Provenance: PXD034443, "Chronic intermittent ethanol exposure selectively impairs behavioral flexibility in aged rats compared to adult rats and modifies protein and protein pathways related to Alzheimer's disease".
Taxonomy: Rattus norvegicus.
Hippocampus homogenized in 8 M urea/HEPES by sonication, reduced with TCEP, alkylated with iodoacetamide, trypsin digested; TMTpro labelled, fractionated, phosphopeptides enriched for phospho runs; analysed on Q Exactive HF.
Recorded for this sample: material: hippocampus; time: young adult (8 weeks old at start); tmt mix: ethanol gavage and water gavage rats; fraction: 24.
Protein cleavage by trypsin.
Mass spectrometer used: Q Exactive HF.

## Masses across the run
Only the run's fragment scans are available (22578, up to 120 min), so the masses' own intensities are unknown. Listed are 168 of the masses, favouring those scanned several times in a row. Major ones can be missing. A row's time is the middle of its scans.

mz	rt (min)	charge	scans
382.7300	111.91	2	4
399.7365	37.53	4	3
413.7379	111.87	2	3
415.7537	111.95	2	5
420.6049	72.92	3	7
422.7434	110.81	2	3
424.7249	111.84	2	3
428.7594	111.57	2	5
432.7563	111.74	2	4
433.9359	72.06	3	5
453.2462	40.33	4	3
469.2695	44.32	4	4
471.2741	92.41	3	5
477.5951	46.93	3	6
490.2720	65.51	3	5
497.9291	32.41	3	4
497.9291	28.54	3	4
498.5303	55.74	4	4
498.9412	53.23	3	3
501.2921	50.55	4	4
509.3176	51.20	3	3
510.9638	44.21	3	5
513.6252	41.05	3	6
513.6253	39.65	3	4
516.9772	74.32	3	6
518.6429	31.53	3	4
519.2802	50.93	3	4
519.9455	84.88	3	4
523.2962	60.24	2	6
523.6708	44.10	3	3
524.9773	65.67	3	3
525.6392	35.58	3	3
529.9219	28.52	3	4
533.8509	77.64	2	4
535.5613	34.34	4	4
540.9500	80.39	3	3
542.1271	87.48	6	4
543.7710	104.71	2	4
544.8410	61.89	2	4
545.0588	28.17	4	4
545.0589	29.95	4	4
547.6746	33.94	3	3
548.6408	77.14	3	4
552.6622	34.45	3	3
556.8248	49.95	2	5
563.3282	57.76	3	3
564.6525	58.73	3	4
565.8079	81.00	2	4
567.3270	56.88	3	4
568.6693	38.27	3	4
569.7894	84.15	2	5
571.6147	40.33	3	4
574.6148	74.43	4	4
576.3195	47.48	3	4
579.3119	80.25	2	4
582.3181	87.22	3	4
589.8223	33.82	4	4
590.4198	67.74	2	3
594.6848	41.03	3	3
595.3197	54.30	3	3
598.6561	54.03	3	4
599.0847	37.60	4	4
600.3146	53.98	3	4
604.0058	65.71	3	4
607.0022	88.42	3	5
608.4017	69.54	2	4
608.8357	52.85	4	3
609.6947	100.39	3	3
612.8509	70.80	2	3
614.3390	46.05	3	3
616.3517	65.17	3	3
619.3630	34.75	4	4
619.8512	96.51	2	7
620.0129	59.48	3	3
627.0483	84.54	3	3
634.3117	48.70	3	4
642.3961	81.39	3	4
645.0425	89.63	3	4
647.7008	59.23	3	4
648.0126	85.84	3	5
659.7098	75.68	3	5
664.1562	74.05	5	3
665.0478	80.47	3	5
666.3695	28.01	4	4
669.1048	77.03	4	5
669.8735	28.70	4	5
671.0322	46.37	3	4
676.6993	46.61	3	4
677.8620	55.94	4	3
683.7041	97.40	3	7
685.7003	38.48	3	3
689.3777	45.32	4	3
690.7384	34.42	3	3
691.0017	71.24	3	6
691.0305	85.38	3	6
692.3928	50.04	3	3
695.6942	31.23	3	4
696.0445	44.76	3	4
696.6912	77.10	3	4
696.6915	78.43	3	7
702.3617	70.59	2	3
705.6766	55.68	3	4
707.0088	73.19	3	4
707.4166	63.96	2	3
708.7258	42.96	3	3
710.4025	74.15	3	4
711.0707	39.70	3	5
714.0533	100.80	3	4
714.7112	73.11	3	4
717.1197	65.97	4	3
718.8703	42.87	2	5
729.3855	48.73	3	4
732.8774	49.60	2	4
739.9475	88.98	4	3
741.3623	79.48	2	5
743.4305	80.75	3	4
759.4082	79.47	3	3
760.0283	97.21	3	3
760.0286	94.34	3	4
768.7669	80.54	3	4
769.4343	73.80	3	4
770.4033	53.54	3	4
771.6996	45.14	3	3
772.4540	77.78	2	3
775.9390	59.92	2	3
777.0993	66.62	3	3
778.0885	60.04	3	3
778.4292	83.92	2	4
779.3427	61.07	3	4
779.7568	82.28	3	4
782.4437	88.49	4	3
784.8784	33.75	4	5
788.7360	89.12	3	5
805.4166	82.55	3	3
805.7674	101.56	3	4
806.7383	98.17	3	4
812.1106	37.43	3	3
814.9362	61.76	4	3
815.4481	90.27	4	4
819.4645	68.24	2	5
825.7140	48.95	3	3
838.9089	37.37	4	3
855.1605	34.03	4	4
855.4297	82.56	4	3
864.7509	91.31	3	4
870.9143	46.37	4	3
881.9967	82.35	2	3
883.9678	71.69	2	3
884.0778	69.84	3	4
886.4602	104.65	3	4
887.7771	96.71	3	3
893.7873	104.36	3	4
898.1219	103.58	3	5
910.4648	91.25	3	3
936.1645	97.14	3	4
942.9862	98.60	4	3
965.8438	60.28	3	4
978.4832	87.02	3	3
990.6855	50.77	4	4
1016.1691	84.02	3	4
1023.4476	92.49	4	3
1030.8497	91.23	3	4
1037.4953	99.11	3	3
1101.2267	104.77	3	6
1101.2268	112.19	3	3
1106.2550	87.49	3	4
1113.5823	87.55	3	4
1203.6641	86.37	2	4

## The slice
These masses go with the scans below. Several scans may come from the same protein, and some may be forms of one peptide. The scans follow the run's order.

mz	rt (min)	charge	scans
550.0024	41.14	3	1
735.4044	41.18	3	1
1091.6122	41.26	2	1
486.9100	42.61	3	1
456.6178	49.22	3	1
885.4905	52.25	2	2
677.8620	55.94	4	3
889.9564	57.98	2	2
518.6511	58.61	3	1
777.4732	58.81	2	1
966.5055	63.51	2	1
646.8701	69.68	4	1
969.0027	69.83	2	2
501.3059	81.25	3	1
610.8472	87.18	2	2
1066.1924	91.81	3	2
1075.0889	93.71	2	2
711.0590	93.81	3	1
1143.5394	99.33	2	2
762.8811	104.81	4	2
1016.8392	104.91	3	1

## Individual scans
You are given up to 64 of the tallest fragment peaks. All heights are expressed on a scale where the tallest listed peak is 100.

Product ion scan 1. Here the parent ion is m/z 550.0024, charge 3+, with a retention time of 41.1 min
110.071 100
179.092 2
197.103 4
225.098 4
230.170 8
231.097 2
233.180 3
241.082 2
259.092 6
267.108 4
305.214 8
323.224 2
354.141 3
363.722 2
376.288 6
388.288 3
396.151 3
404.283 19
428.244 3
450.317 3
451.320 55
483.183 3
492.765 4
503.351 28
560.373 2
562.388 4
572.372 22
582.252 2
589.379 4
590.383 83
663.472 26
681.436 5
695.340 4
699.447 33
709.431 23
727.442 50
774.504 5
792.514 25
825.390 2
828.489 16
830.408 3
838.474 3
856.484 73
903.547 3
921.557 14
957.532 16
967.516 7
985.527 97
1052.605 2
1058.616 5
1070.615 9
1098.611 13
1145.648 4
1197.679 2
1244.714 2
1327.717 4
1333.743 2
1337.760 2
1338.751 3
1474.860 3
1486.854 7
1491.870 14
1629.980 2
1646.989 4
Fragment ions:
451.320,y1+
663.472,y3+
792.514,y4+
921.557,y5+
1058.616,y6+
1145.648,y7+
1244.714,y8+
404.283,b1+
503.351,b2+
590.383,b3+
727.442,b4+
856.484,b5+
985.527,b6+
1098.611,b7+
1197.679,b8+
774.504,y4-H2O+
903.547,y5-H2O+
572.372,b3-H2O+
709.431,b4-H2O+
838.474,b5-H2O+
967.516,b6-H2O+
376.288,a1+
562.388,a3+
699.447,a4+
828.489,a5+
957.532,a6+
1070.615,a7+
197.103,SH-CO internal
225.098,SH internal
231.097,EE-CO internal
241.082,EE-H2O internal
259.092,EE internal
267.108,HE internal
354.141,SHE internal
396.151,HEE internal
483.183,SHEE internal
110.071,H immonium
305.214,cleaved tag
Possible sequences:
* (tmtpro)-VVSHEEIVK(tmtpro) [confident]

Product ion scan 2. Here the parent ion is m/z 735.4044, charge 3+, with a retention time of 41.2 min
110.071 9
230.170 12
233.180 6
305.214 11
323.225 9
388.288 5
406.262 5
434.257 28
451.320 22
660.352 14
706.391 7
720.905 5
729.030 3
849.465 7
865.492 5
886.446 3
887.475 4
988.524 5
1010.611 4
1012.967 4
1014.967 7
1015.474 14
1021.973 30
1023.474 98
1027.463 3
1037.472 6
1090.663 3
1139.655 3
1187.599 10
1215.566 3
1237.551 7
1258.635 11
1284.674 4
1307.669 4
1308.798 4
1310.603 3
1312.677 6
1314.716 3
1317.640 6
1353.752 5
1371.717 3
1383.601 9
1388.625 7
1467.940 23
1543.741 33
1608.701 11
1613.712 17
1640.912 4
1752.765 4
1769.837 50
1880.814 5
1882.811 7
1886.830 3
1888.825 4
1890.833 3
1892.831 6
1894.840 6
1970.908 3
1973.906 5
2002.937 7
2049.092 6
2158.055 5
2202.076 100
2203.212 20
Fragment ions:
451.320,y1+
720.905,y7++
1640.912,y9+
305.214,cleaved tag
Possible sequences:
* (tmtpro)-GSDSIAYDK(tmtpro)GEK(tmtpro) + a sodium ion in place of a proton (+21.982 Da) (site open) [unlikely]

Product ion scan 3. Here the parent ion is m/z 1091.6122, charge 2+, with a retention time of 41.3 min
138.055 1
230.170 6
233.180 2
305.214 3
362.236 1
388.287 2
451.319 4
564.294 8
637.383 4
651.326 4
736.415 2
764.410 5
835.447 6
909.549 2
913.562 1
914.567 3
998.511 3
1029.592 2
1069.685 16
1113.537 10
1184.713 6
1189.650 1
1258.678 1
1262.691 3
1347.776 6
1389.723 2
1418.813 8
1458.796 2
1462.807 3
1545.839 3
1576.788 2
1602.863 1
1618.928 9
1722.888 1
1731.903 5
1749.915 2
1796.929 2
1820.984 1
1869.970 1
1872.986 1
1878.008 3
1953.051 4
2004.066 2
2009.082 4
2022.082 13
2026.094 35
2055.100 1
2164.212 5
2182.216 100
Fragment ions:
451.319,y1+
637.383,y3+
1069.685,y4+
1184.713,y5+
1347.776,y6+
1418.813,y7+
1618.928,y9+
1820.984,y11+
362.236,b1+
564.294,b3+
651.326,b4+
764.410,b5+
835.447,b6+
998.511,b7+
1113.537,b8+
1545.839,b9+
1602.863,b10+
1731.903,b11+
736.415,a5+
2182.216,precursor+
305.214,cleaved tag
Possible sequences:
* (tmtpro)-GSDSIAYDK(tmtpro)GEK(tmtpro) [confident]

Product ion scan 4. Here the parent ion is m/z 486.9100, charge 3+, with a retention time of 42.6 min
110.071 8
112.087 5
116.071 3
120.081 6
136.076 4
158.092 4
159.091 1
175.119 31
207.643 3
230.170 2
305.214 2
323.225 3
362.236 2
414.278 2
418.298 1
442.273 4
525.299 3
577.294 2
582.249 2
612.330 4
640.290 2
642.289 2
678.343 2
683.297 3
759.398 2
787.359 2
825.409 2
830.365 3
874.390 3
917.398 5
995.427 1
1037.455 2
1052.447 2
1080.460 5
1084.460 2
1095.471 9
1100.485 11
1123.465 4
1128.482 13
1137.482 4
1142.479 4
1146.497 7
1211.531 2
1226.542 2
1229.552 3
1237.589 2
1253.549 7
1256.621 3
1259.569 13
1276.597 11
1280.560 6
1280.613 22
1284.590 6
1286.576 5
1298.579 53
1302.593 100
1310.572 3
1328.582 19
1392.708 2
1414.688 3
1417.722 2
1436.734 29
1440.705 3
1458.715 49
Fragment ions:
175.119,y1+
362.236,b1+
525.299,b2+
612.330,b3+
759.398,b4+
158.092,y1-NH3+
582.249,y5-NH3+
683.297,y6-NH3+
830.365,y7-NH3+
917.398,y8-NH3+
1080.460,y9-NH3+
1458.715,precursor+
112.087,R-NH3 immonium
120.081,F immonium
136.076,Y immonium
305.214,cleaved tag
Possible sequences:
* (tmtpro)-GYSFTTTAER and a sodium ion in place of a proton (+21.982 Da), position not fixed by the fragments [possible]

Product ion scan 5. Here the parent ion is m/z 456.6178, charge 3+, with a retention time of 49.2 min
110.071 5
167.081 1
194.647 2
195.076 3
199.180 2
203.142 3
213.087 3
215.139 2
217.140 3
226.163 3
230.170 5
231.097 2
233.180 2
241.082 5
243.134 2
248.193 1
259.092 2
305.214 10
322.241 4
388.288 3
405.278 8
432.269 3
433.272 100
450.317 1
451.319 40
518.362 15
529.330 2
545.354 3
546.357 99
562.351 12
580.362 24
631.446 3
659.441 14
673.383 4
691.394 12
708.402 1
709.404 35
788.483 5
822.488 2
Fragment ions:
451.319,y1+
226.163,y1++
580.362,y2+
709.404,y3+
822.488,y4+
546.357,b3+
659.441,b4+
788.483,b5+
562.351,y2-H2O+
691.394,y3-H2O+
518.362,a3+
631.446,a4+
215.139,LE-CO internal
231.097,EE-CO internal
241.082,EE-H2O internal
243.134,LE internal
259.092,EE internal
305.214,cleaved tag
Possible sequences:
* (tmtpro)-IAGLEEK(tmtpro) [probable]

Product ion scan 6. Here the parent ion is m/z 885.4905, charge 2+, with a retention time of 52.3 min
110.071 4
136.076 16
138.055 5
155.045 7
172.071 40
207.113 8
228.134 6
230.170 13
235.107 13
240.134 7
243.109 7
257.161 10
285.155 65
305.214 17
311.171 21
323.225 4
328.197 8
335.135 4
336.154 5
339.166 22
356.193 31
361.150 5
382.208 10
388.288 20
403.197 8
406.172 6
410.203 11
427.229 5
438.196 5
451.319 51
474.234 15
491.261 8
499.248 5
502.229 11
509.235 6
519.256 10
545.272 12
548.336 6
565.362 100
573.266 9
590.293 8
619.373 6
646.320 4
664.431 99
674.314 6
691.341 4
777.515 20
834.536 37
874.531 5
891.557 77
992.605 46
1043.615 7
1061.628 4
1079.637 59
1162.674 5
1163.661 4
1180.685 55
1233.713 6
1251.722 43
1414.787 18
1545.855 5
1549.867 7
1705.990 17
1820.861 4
Fragment ions:
451.319,y1+
565.362,y2+
664.431,y3+
777.515,y4+
834.536,y5+
891.557,y6+
992.605,y7+
1079.637,y8+
1180.685,y9+
1251.722,y10+
1414.787,y11+
172.071,b2+
285.155,b3+
356.193,b4+
519.256,b5+
590.293,b6+
691.341,b7+
548.336,y2-NH3+
874.531,y6-NH3+
1061.628,y8-H2O+
1162.674,y9-H2O+
1163.661,y9-NH3+
1233.713,y10-H2O+
155.045,b2-NH3+
339.166,b4-NH3+
502.229,b5-NH3+
573.266,b6-NH3+
674.314,b7-NH3+
257.161,a3+
328.197,a4+
491.261,a5+
207.113,AY-CO internal
228.134,NL internal
235.107,AY internal
336.154,YAT internal
136.076,Y immonium
305.214,cleaved tag
Possible sequences:
* GNLAYATSTGGIVNK(tmtpro) [confident]

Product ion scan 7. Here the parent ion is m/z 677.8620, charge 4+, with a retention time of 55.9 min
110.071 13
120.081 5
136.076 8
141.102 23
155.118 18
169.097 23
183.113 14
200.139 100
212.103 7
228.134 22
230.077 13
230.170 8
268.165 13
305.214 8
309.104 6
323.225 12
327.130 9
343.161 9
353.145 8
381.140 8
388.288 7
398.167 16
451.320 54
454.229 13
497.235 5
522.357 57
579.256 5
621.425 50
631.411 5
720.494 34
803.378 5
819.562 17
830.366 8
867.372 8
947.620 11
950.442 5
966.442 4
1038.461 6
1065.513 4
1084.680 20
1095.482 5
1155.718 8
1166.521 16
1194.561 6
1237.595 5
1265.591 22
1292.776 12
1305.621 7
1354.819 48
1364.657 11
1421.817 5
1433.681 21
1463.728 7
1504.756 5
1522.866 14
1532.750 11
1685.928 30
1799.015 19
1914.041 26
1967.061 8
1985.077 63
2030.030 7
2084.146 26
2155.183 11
Fragment ions:
451.320,y1+
522.357,y2+
621.425,y3+
720.494,y4+
819.562,y5+
947.620,y6+
1084.680,y7+
1155.718,y8+
1292.776,y9+
1421.817,y10+
1522.866,y11+
1685.928,y12+
1799.015,y13+
1914.041,y14+
1985.077,y15+
2084.146,y16+
2155.183,y17+
228.134,b2+
343.161,b3+
1967.061,y15-H2O+
200.139,a2+
141.102,PA-CO internal
169.097,PA internal
212.103,NP internal
230.077,DN internal
268.165,PAV internal
327.130,DNP internal
398.167,DNPA internal
454.229,PAVAD internal
110.071,H immonium
136.076,Y immonium
305.214,cleaved tag
Possible sequences:
* NIDNPAVADIYTEHAHQVVVAK(tmtpro) [confident]

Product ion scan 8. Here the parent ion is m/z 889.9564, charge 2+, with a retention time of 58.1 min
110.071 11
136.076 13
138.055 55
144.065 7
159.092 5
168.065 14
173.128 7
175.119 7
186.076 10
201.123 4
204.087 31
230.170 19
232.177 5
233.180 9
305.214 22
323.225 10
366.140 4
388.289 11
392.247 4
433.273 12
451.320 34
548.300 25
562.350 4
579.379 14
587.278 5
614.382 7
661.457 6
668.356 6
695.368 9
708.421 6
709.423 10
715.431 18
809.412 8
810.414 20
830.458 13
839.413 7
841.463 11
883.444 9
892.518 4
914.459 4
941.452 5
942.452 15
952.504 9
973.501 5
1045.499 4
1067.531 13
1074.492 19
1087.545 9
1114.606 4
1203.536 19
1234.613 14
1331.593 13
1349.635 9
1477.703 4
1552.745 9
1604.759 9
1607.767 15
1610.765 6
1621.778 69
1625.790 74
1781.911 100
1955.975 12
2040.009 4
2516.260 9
Fragment ions:
451.320,y1+
579.379,y2+
708.421,y3+
433.273,b1+
548.300,b2+
695.368,b3+
809.412,b4+
562.350,y2-NH3+
305.214,cleaved tag
Possible sequences:
* (tmtpro)-QDFNMMEQK(tmtpro) [probable]

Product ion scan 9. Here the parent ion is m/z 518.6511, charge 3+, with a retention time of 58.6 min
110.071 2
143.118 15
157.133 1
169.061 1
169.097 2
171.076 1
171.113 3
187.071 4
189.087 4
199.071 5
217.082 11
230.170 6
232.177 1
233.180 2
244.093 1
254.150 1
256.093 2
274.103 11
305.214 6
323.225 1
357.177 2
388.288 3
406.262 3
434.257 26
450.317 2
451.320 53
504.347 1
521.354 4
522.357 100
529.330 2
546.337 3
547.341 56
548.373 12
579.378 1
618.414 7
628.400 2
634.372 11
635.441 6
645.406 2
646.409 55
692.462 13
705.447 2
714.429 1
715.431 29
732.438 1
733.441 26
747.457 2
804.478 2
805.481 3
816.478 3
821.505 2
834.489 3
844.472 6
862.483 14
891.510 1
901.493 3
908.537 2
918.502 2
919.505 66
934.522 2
Fragment ions:
451.320,y1+
522.357,y2+
635.441,y3+
692.462,y4+
821.505,y5+
908.537,y6+
434.257,b1+
547.341,b2+
646.409,b3+
733.441,b4+
862.483,b5+
919.505,b6+
504.347,y2-H2O+
804.478,y5-NH3+
891.510,y6-NH3+
529.330,b2-H2O+
628.400,b3-H2O+
715.431,b4-H2O+
844.472,b5-H2O+
901.493,b6-H2O+
406.262,a1+
618.414,a3+
705.447,a4+
834.489,a5+
143.118,GI-CO internal
169.061,EG-H2O internal
171.113,GI internal
187.071,EG internal
189.087,SE-CO internal
199.071,SE-H2O internal
217.082,SE internal
256.093,SEG-H2O internal
274.103,SEG internal
305.214,cleaved tag
Possible sequences:
* (tmtpro)-ELVSEGIAK(tmtpro) [confident]

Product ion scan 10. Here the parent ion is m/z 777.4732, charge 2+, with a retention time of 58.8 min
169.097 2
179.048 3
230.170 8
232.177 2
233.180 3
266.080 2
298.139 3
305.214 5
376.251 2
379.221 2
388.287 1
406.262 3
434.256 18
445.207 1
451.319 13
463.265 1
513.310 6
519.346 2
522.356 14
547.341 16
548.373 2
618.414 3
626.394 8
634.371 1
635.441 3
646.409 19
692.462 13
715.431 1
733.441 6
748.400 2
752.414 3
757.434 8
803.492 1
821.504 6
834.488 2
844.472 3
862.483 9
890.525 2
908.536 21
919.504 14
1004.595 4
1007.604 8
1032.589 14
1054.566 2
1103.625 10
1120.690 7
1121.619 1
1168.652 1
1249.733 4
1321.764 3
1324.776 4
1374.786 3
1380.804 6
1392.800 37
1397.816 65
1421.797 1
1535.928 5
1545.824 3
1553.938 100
The same neutral mass as scan 9, at another charge and at about the same time. The peaks in common include scan 9's b5+, b6+, y1+, y2+, y3+, y4+, y5+ and y6+.
Fragment ions:
451.319,y1+
522.356,y2+
635.441,y3+
692.462,y4+
821.504,y5+
908.536,y6+
1007.604,y7+
1120.690,y8+
434.256,b1+
547.341,b2+
646.409,b3+
733.441,b4+
862.483,b5+
919.504,b6+
1032.589,b7+
1103.625,b8+
803.492,y5-H2O+
890.525,y6-H2O+
715.431,b4-H2O+
844.472,b5-H2O+
406.262,a1+
519.346,a2+
618.414,a3+
834.488,a5+
1004.595,a7+
1553.938,precursor+
305.214,cleaved tag
Possible sequences:
* (tmtpro)-ELVSEGIAK(tmtpro) [confident]

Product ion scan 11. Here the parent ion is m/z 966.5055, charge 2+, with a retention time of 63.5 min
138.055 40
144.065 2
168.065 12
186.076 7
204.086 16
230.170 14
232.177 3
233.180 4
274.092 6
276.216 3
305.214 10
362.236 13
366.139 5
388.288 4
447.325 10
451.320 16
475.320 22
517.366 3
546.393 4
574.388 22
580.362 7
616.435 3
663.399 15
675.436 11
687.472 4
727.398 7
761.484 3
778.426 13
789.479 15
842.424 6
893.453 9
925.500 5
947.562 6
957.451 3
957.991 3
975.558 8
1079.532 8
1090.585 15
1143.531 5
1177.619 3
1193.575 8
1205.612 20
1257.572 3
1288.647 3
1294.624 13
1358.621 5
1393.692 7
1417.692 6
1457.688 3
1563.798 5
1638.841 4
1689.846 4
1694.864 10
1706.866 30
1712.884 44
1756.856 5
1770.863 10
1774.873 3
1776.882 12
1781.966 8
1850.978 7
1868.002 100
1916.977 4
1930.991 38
Fragment ions:
451.320,y1+
580.362,y2+
727.398,y3+
842.424,y4+
957.451,y5+
1143.531,y6+
1257.572,y7+
1358.621,y8+
1457.688,y9+
362.236,b1+
475.320,b2+
574.388,b3+
675.436,b4+
789.479,b5+
975.558,b6+
1090.585,b7+
1205.612,b8+
663.399,y3-CH4SO+
778.426,y4-CH4SO+
893.453,y5-CH4SO+
1079.532,y6-CH4SO+
1193.575,y7-CH4SO+
1294.624,y8-CH4SO+
1393.692,y9-CH4SO+
1288.647,b9-CH4SO+
1417.692,b10-CH4SO+
447.325,a2+
546.393,a3+
761.484,a5+
947.562,a6+
1177.619,a8+
957.991,precursor-NH3++
305.214,cleaved tag
Possible sequences:
* (tmtpro)-GIVTNWDDM(ox)EK(tmtpro) [confident]

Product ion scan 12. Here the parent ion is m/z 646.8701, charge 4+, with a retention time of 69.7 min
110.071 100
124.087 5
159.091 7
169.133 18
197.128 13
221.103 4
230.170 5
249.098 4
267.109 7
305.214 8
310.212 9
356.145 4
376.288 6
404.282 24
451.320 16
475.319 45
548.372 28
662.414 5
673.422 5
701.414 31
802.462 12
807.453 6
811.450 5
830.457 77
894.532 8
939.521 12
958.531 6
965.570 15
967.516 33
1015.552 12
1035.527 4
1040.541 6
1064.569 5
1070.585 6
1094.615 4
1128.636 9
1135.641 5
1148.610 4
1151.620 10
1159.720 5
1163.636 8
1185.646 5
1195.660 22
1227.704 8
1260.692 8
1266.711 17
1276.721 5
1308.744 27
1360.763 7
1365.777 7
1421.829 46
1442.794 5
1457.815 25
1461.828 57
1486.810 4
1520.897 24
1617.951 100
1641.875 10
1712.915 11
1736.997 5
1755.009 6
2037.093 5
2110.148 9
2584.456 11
Fragment ions:
451.320,y1+
548.372,y2+
662.414,y3+
1094.615,y7+
1195.660,y8+
1308.744,y9+
1421.829,y10+
1520.897,y11+
1617.951,y12+
1755.009,y13+
2110.148,y16+
404.282,b1+
475.319,b2+
701.414,b4+
830.457,b5+
967.516,b6+
1064.569,b7+
1163.636,b8+
1276.721,b9+
1641.875,b12+
1712.915,b13+
2037.093,b16+
1736.997,y13-H2O+
376.288,a1+
673.422,a4+
802.462,a5+
939.521,a6+
1135.641,a8+
2584.456,precursor+
169.133,PV-CO internal
197.128,PV internal
249.098,EH-H2O internal
267.109,EH internal
310.212,PVL internal
356.145,PEE internal
110.071,H immonium
305.214,cleaved tag
Possible sequences:
* (tmtpro)-VAPEEHPVLLTEAPLNPK(tmtpro) and a sodium ion in place of a proton (+21.982 Da), position not fixed by the fragments [probable]

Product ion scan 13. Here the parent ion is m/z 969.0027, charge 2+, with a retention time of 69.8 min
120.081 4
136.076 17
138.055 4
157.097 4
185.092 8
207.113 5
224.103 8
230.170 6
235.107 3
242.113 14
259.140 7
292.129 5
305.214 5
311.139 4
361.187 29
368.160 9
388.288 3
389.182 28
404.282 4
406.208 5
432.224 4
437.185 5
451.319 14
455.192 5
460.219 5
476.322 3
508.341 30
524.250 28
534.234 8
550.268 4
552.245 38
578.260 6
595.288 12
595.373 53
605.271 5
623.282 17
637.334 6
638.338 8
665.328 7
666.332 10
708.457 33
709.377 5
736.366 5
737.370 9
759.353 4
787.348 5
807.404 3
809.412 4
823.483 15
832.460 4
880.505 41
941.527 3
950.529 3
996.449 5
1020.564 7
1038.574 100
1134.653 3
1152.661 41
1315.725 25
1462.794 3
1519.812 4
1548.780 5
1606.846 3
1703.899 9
Fragment ions:
451.319,y1+
508.341,y2+
595.373,y3+
708.457,y4+
823.483,y5+
880.505,y6+
1038.574,y8+
235.107,b2+
623.282,b6+
1020.564,y8-H2O+
605.271,b6-H2O+
207.113,a2+
595.288,a6+
157.097,PS-CO internal
185.092,PS internal
224.103,PSG-H2O internal
242.113,PSG internal
292.129,SGF internal
311.139,FY internal
368.160,GFY internal
389.182,PSGF internal
455.192,SGFY internal
552.245,PSGFY internal
665.328,PSGFYI internal
120.081,F immonium
136.076,Y immonium
305.214,cleaved tag
Possible sequences:
* YAPSGFYIASGDISGK(tmtpro) [confident]

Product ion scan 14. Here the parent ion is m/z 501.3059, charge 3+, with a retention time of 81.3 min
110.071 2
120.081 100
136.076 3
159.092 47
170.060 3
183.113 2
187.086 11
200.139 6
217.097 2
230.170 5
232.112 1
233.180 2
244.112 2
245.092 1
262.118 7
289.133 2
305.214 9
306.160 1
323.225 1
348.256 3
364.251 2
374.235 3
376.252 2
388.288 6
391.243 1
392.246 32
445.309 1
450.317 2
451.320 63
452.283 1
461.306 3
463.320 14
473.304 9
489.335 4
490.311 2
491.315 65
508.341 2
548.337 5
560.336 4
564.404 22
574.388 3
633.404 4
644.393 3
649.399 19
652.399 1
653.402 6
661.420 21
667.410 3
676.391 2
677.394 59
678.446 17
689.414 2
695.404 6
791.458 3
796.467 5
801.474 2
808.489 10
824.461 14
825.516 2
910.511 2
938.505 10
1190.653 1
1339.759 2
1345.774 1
Fragment ions:
451.320,y1+
564.404,y2+
678.446,y3+
825.516,y4+
392.246,b1+
491.315,b2+
677.394,b3+
824.461,b4+
938.505,b5+
661.420,y3-NH3+
808.489,y4-NH3+
473.304,b2-H2O+
364.251,a1+
463.320,a2+
649.399,a3+
796.467,a4+
910.511,a5+
262.118,FN internal
120.081,F immonium
159.092,W immonium
305.214,cleaved tag
Possible sequences:
* (tmtpro)-SVWFNLK(tmtpro) [confident]

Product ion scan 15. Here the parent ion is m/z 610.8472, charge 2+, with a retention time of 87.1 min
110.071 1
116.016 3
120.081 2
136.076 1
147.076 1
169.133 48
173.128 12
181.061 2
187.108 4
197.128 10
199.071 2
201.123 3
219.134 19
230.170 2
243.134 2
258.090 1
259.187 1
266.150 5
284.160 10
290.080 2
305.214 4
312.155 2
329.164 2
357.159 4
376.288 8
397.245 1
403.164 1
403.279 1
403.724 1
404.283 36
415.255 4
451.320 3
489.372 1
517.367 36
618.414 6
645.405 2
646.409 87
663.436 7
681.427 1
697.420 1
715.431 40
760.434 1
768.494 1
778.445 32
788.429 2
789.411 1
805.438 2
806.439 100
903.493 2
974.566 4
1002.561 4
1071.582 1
Fragment ions:
219.134,y2+
415.255,y4+
404.283,b1+
517.367,b2+
646.409,b3+
806.439,b4+
903.493,b5+
1002.561,b6+
201.123,y2-H2O+
397.245,y4-H2O+
788.429,b4-H2O+
1071.582,b7-H2O+
376.288,a1+
489.372,a2+
618.414,a3+
778.445,a4+
974.566,a6+
169.133,PV-CO internal
187.108,VS internal
197.128,PV internal
243.134,LE internal
258.090,C(cam)P internal
266.150,PVS-H2O internal
284.160,PVS internal
290.080,EC(cam) internal
357.159,C(cam)PV internal
403.164,LEC(cam) internal
305.214,cleaved tag
Possible sequences:
* (tmtpro)-VLEC(cam)PVSI [confident]

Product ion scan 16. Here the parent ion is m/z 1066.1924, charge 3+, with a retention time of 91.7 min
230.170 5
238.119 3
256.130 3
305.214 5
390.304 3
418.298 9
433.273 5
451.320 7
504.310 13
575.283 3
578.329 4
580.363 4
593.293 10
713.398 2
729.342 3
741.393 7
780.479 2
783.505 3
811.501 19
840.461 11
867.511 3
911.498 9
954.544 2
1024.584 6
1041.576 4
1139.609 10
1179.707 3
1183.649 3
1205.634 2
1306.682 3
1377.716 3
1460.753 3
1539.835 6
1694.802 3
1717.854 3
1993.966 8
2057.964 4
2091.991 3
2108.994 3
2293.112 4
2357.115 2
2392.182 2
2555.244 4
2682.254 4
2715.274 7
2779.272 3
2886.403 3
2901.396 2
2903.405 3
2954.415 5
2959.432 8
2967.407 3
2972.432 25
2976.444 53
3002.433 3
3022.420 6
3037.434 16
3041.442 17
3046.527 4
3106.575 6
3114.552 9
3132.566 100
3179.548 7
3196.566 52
Fragment ions:
451.320,y1+
580.363,y2+
780.479,y4+
867.511,y5+
954.544,y6+
1041.576,y7+
1183.649,y9+
2057.964,y16+
2357.115,y19+
2779.272,y22+
418.298,b1+
578.329,b2+
741.393,b3+
840.461,b4+
911.498,b5+
1024.584,b6+
1139.609,b7+
1694.802,b11+
1717.854,y14-CH4SO+
1993.966,y16-CH4SO+
2108.994,y17-CH4SO+
2293.112,y19-CH4SO+
2392.182,y20-CH4SO+
2555.244,y21-CH4SO+
2715.274,y22-CH4SO+
2091.991,b16-CH4SO+
2682.254,b22-CH4SO+
390.304,a1+
713.398,a3+
3196.566,precursor+
305.214,cleaved tag
Possible sequences:
* (tmtpro)-LC(cam)YVALDFEQEM(ox)ATAASSSSLEK(tmtpro) + a sodium ion in place of a proton (+21.982 Da) (site open) [probable]

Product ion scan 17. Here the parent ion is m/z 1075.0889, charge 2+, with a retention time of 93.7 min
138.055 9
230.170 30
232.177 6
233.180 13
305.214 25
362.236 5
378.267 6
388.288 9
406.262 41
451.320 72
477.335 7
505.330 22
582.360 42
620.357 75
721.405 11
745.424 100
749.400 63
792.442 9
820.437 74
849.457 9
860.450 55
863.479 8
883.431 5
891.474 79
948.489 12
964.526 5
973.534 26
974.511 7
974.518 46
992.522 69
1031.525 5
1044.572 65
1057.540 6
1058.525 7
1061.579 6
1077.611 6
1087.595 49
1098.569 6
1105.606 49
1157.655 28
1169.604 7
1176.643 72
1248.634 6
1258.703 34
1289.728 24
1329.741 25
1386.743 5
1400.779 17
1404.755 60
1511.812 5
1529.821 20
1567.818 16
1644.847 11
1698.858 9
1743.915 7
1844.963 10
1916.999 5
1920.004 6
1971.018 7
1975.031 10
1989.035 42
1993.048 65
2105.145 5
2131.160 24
Fragment ions:
451.320,y1+
582.360,y2+
745.424,y3+
860.450,y4+
973.534,y5+
1044.572,y6+
1157.655,y7+
1258.703,y8+
1329.741,y9+
1400.779,y10+
1529.821,y11+
1644.847,y12+
1743.915,y13+
406.262,b1+
505.330,b2+
620.357,b3+
749.400,b4+
820.437,b5+
891.474,b6+
992.522,b7+
1105.606,b8+
1176.643,b9+
1289.728,b10+
1404.755,b11+
1567.818,b12+
1698.858,b13+
1511.812,y11-H2O+
974.511,b7-H2O+
1087.595,b8-H2O+
1386.743,b11-H2O+
378.267,a1+
477.335,a2+
721.405,a4+
792.442,a5+
863.479,a6+
964.526,a7+
1077.611,a8+
305.214,cleaved tag
Possible sequences:
* (tmtpro)-TVDEAATLALDYMK(tmtpro) [confident]

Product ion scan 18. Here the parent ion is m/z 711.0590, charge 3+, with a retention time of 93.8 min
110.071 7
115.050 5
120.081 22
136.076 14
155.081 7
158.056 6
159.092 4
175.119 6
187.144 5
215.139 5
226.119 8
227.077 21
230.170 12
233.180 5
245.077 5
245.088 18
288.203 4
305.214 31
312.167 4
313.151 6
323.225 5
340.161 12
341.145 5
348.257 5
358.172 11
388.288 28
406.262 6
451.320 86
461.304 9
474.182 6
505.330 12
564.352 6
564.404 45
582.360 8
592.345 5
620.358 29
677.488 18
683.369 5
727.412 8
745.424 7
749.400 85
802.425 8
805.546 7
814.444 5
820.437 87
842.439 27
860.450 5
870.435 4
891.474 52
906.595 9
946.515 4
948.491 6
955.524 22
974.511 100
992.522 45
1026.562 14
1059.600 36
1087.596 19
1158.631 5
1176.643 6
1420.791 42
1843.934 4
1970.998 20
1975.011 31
Compared with scan 17, the neutral mass is about 18.01 Da lighter. The peaks in common include that scan's b4+, b5+, b6+, b7+, b9+, y1+, y2+ and y3+. Shifted by that mass: scan 17's y4+ to 842.439, y5+ to 955.524, y6+ to 1026.562.
Fragment ions:
451.320,y1+
582.360,y2+
745.424,y3+
842.439,y4+
955.524,y5+
1026.562,y6+
406.262,b1+
505.330,b2+
620.358,b3+
749.400,b4+
820.437,b5+
891.474,b6+
992.522,b7+
1176.643,b9+
564.352,y2-H2O+
727.412,y3-H2O+
683.369,y10-NH3++
802.425,b5-H2O+
974.511,b7-H2O+
1087.596,b8-H2O+
1158.631,b9-H2O+
187.144,TL-CO internal
215.139,TL internal
245.077,DE internal
136.076,Y immonium
305.214,cleaved tag
Possible sequences:
* (tmtpro)-TVDEAATLALD(-h2o)YMK(tmtpro) [probable]

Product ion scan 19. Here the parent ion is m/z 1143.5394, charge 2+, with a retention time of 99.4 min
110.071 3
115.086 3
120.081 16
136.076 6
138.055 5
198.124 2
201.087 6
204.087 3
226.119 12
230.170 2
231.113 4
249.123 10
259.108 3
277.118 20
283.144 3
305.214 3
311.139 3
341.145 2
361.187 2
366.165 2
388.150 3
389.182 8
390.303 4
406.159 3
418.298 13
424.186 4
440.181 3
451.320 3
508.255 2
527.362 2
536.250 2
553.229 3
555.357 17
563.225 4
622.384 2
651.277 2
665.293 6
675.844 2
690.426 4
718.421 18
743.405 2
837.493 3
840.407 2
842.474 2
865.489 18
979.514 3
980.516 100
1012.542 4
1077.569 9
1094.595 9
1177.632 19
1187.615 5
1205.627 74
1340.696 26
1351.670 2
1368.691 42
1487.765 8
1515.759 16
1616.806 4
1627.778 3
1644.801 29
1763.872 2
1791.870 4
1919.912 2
Fragment ions:
366.165,y3+
418.298,b1+
555.357,b2+
718.421,b3+
865.489,b4+
980.516,b5+
1077.569,b6+
1205.627,b7+
1368.691,b8+
1515.759,b9+
1644.801,b10+
1791.870,b11+
201.087,y2-H2O+
1187.615,b7-H2O+
1351.670,b8-NH3+
675.844,b8-H2O++
1627.778,b10-NH3+
390.303,a1+
527.362,a2+
690.426,a3+
837.493,a4+
1177.632,a7+
1340.696,a8+
1487.765,a9+
1616.806,a10+
1763.872,a11+
198.124,PQ-CO internal
226.119,PQ internal
249.123,FE-CO internal
259.108,FE-H2O internal
277.118,FE internal
283.144,YF-CO internal
311.139,YF internal
341.145,DPQ internal
388.150,EFE-H2O internal
389.182,PQY internal
406.159,EFE internal
424.186,FEF internal
440.181,YFE internal
536.250,PQYF internal
553.229,FEFE internal
563.225,HYFD internal
665.293,PQYFE internal
110.071,H immonium
120.081,F immonium
136.076,Y immonium
305.214,cleaved tag
Possible sequences:
* (tmtpro)-IHYFDPQYFEFEFEA [confident]

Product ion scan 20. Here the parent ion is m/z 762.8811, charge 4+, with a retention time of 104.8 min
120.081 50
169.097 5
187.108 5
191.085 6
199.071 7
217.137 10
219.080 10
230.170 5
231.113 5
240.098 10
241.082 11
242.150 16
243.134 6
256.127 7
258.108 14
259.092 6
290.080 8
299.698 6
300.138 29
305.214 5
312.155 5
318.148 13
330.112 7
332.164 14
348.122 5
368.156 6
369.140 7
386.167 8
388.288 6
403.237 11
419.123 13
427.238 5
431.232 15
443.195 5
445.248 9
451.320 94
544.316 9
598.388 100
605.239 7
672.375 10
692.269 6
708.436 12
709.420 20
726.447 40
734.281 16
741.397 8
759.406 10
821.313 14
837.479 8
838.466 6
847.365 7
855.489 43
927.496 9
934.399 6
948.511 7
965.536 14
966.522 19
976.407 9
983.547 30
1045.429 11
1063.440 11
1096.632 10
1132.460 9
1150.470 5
Fragment ions:
451.320,y1+
598.388,y2+
299.698,y2++
726.447,y3+
855.489,y4+
983.547,y5+
1096.632,y6+
187.108,b2+
318.148,b3+
431.232,b4+
544.316,b5+
672.375,b6+
759.406,b7+
927.496,b9+
708.436,y3-H2O+
709.420,y3-NH3+
837.479,y4-H2O+
838.466,y4-NH3+
965.536,y5-H2O+
966.522,y5-NH3+
169.097,b2-H2O+
300.138,b3-H2O+
741.397,b7-H2O+
403.237,a4+
191.085,SM-CO internal
219.080,SM internal
240.098,QE-H2O internal
241.082,EE-H2O internal
242.150,LQ internal
243.134,EL internal
256.127,SPA internal
258.108,QE internal
259.092,EE internal
290.080,C(cam)E internal
330.112,ESM-H2O internal
332.164,SMI internal
348.122,ESM internal
368.156,QEQ-H2O internal
386.167,QEQ internal
419.123,C(cam)EE internal
445.248,SMIL internal
605.239,PAFC(cam)E internal
734.281,PAFC(cam)EE internal
120.081,F immonium
305.214,cleaved tag
Possible sequences:
* VSMILQSPAFC(cam)EELESMIQEQFK(tmtpro) [confident]

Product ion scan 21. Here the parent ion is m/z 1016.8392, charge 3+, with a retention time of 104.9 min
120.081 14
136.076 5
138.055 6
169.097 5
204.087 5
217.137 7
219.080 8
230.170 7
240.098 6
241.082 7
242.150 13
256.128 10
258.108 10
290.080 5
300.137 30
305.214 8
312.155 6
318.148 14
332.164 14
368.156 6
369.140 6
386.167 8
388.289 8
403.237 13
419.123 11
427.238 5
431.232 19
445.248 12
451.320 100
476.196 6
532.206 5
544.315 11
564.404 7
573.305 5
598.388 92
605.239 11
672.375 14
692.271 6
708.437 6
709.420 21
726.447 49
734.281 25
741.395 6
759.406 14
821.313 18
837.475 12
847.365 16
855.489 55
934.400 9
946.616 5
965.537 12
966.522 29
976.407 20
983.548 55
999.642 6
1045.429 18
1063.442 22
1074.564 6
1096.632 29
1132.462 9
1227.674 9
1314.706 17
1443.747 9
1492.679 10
Same neutral mass as scan 20, at another charge and at about the same time. Shared peaks include scan 20's b6+, b7+, y1+, y2+, y3+, y4+, y5+ and y6+.
Fragment ions:
451.320,y1+
598.388,y2+
726.447,y3+
855.489,y4+
983.548,y5+
1096.632,y6+
1227.674,y7+
1314.706,y8+
1443.747,y9+
318.148,b3+
431.232,b4+
544.315,b5+
672.375,b6+
759.406,b7+
1074.564,b10+
1492.679,b13+
708.437,y3-H2O+
709.420,y3-NH3+
837.475,y4-H2O+
965.537,y5-H2O+
966.522,y5-NH3+
169.097,b2-H2O+
300.137,b3-H2O+
741.395,b7-H2O+
403.237,a4+
219.080,SM internal
240.098,QE-H2O internal
242.150,LQ internal
256.128,SPA internal
258.108,QE internal
290.080,C(cam)E internal
332.164,SMI internal
368.156,QEQ-H2O internal
386.167,QEQ internal
419.123,C(cam)EE internal
445.248,SMIL internal
476.196,PAFC(cam) internal
532.206,C(cam)EEL internal
605.239,PAFC(cam)E internal
734.281,PAFC(cam)EE internal
120.081,F immonium
305.214,cleaved tag
Possible sequences:
* VSMILQSPAFC(cam)EELESMIQEQFK(tmtpro) [confident]

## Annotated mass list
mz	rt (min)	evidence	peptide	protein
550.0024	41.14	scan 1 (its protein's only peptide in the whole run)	(tmtpro)-VVSHEEIVK(tmtpro)	Abcb1a (rests on one peptide)
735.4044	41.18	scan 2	(tmtpro)-GSDSIAYDK(tmtpro)GEK(tmtpro) + a sodium ion in place of a proton (+21.982 Da) (site open) (only a guess)	Add1, if the peptide is right
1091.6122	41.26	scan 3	(tmtpro)-GSDSIAYDK(tmtpro)GEK(tmtpro)	Add1
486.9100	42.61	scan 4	(tmtpro)-GYSFTTTAER and a sodium ion in place of a proton (+21.982 Da), position not fixed by the fragments (only a guess)	Actg1 (or a close relative), if the peptide is right
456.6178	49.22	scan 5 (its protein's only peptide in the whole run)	(tmtpro)-IAGLEEK(tmtpro)	Arhgap31 (rests on one peptide)
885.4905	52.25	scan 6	GNLAYATSTGGIVNK(tmtpro)	Asrgl1
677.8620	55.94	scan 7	NIDNPAVADIYTEHAHQVVVAK(tmtpro)	Wdr1
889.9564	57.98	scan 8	(tmtpro)-QDFNMMEQK(tmtpro)	Add1
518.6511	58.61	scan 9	(tmtpro)-ELVSEGIAK(tmtpro)	Asrgl1
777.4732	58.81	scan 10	(tmtpro)-ELVSEGIAK(tmtpro)	Asrgl1
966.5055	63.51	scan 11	(tmtpro)-GIVTNWDDM(ox)EK(tmtpro)	Actg1 (or a close relative)
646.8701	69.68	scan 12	(tmtpro)-VAPEEHPVLLTEAPLNPK(tmtpro), carrying a sodium ion in place of a proton (+21.982 Da) at an undetermined site	Actg1 (or a close relative)
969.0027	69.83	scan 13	YAPSGFYIASGDISGK(tmtpro)	Wdr1
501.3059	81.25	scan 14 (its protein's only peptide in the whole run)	(tmtpro)-SVWFNLK(tmtpro)	Mrps5 (rests on one peptide)
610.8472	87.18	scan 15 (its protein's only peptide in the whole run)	(tmtpro)-VLEC(cam)PVSI	Slc24a2 (rests on one peptide)
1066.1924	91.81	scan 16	(tmtpro)-LC(cam)YVALDFEQEM(ox)ATAASSSSLEK(tmtpro) + a sodium ion in place of a proton (+21.982 Da) (site open)	Actg1 (or a close relative)
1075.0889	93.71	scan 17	(tmtpro)-TVDEAATLALDYMK(tmtpro)	Asrgl1
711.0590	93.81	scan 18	(tmtpro)-TVDEAATLALD(-h2o)YMK(tmtpro)	Asrgl1
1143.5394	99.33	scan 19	(tmtpro)-IHYFDPQYFEFEFEA	Eif3i
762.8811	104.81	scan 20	VSMILQSPAFC(cam)EELESMIQEQFK(tmtpro)	Add1
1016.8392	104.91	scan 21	VSMILQSPAFC(cam)EELESMIQEQFK(tmtpro)	Add1

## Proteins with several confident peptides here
- Scans 3, 8, 20 and 21: 3 peptides of Alpha-adducin (Add1, Q63028). These scans cover residues 47-55, 58-80 and 132-143 of its 735 residues. Scan 2 may belong here too.
- Scans 6, 9, 10, 17 and 18: 3 peptides of Isoaspartyl peptidase/L-asparaginase (Asrgl1, Q8VI04). These scans cover residues 44-52, 201-215 and 266-279 of its 333 residues.
- Scans 7 and 13: 2 peptides of WD repeat-containing protein 1 (Wdr1, Q5RKI0). These scans cover residues 44-81 of its 606 residues.
- Scans 11, 12 and 16: 3 peptides of Actin, cytoplasmic 2 (Actg1, P63259). These scans cover residues 74-84, 96-113 and 216-238 of its 375 residues. Each could also come from a close relative. Scan 4 may belong here too.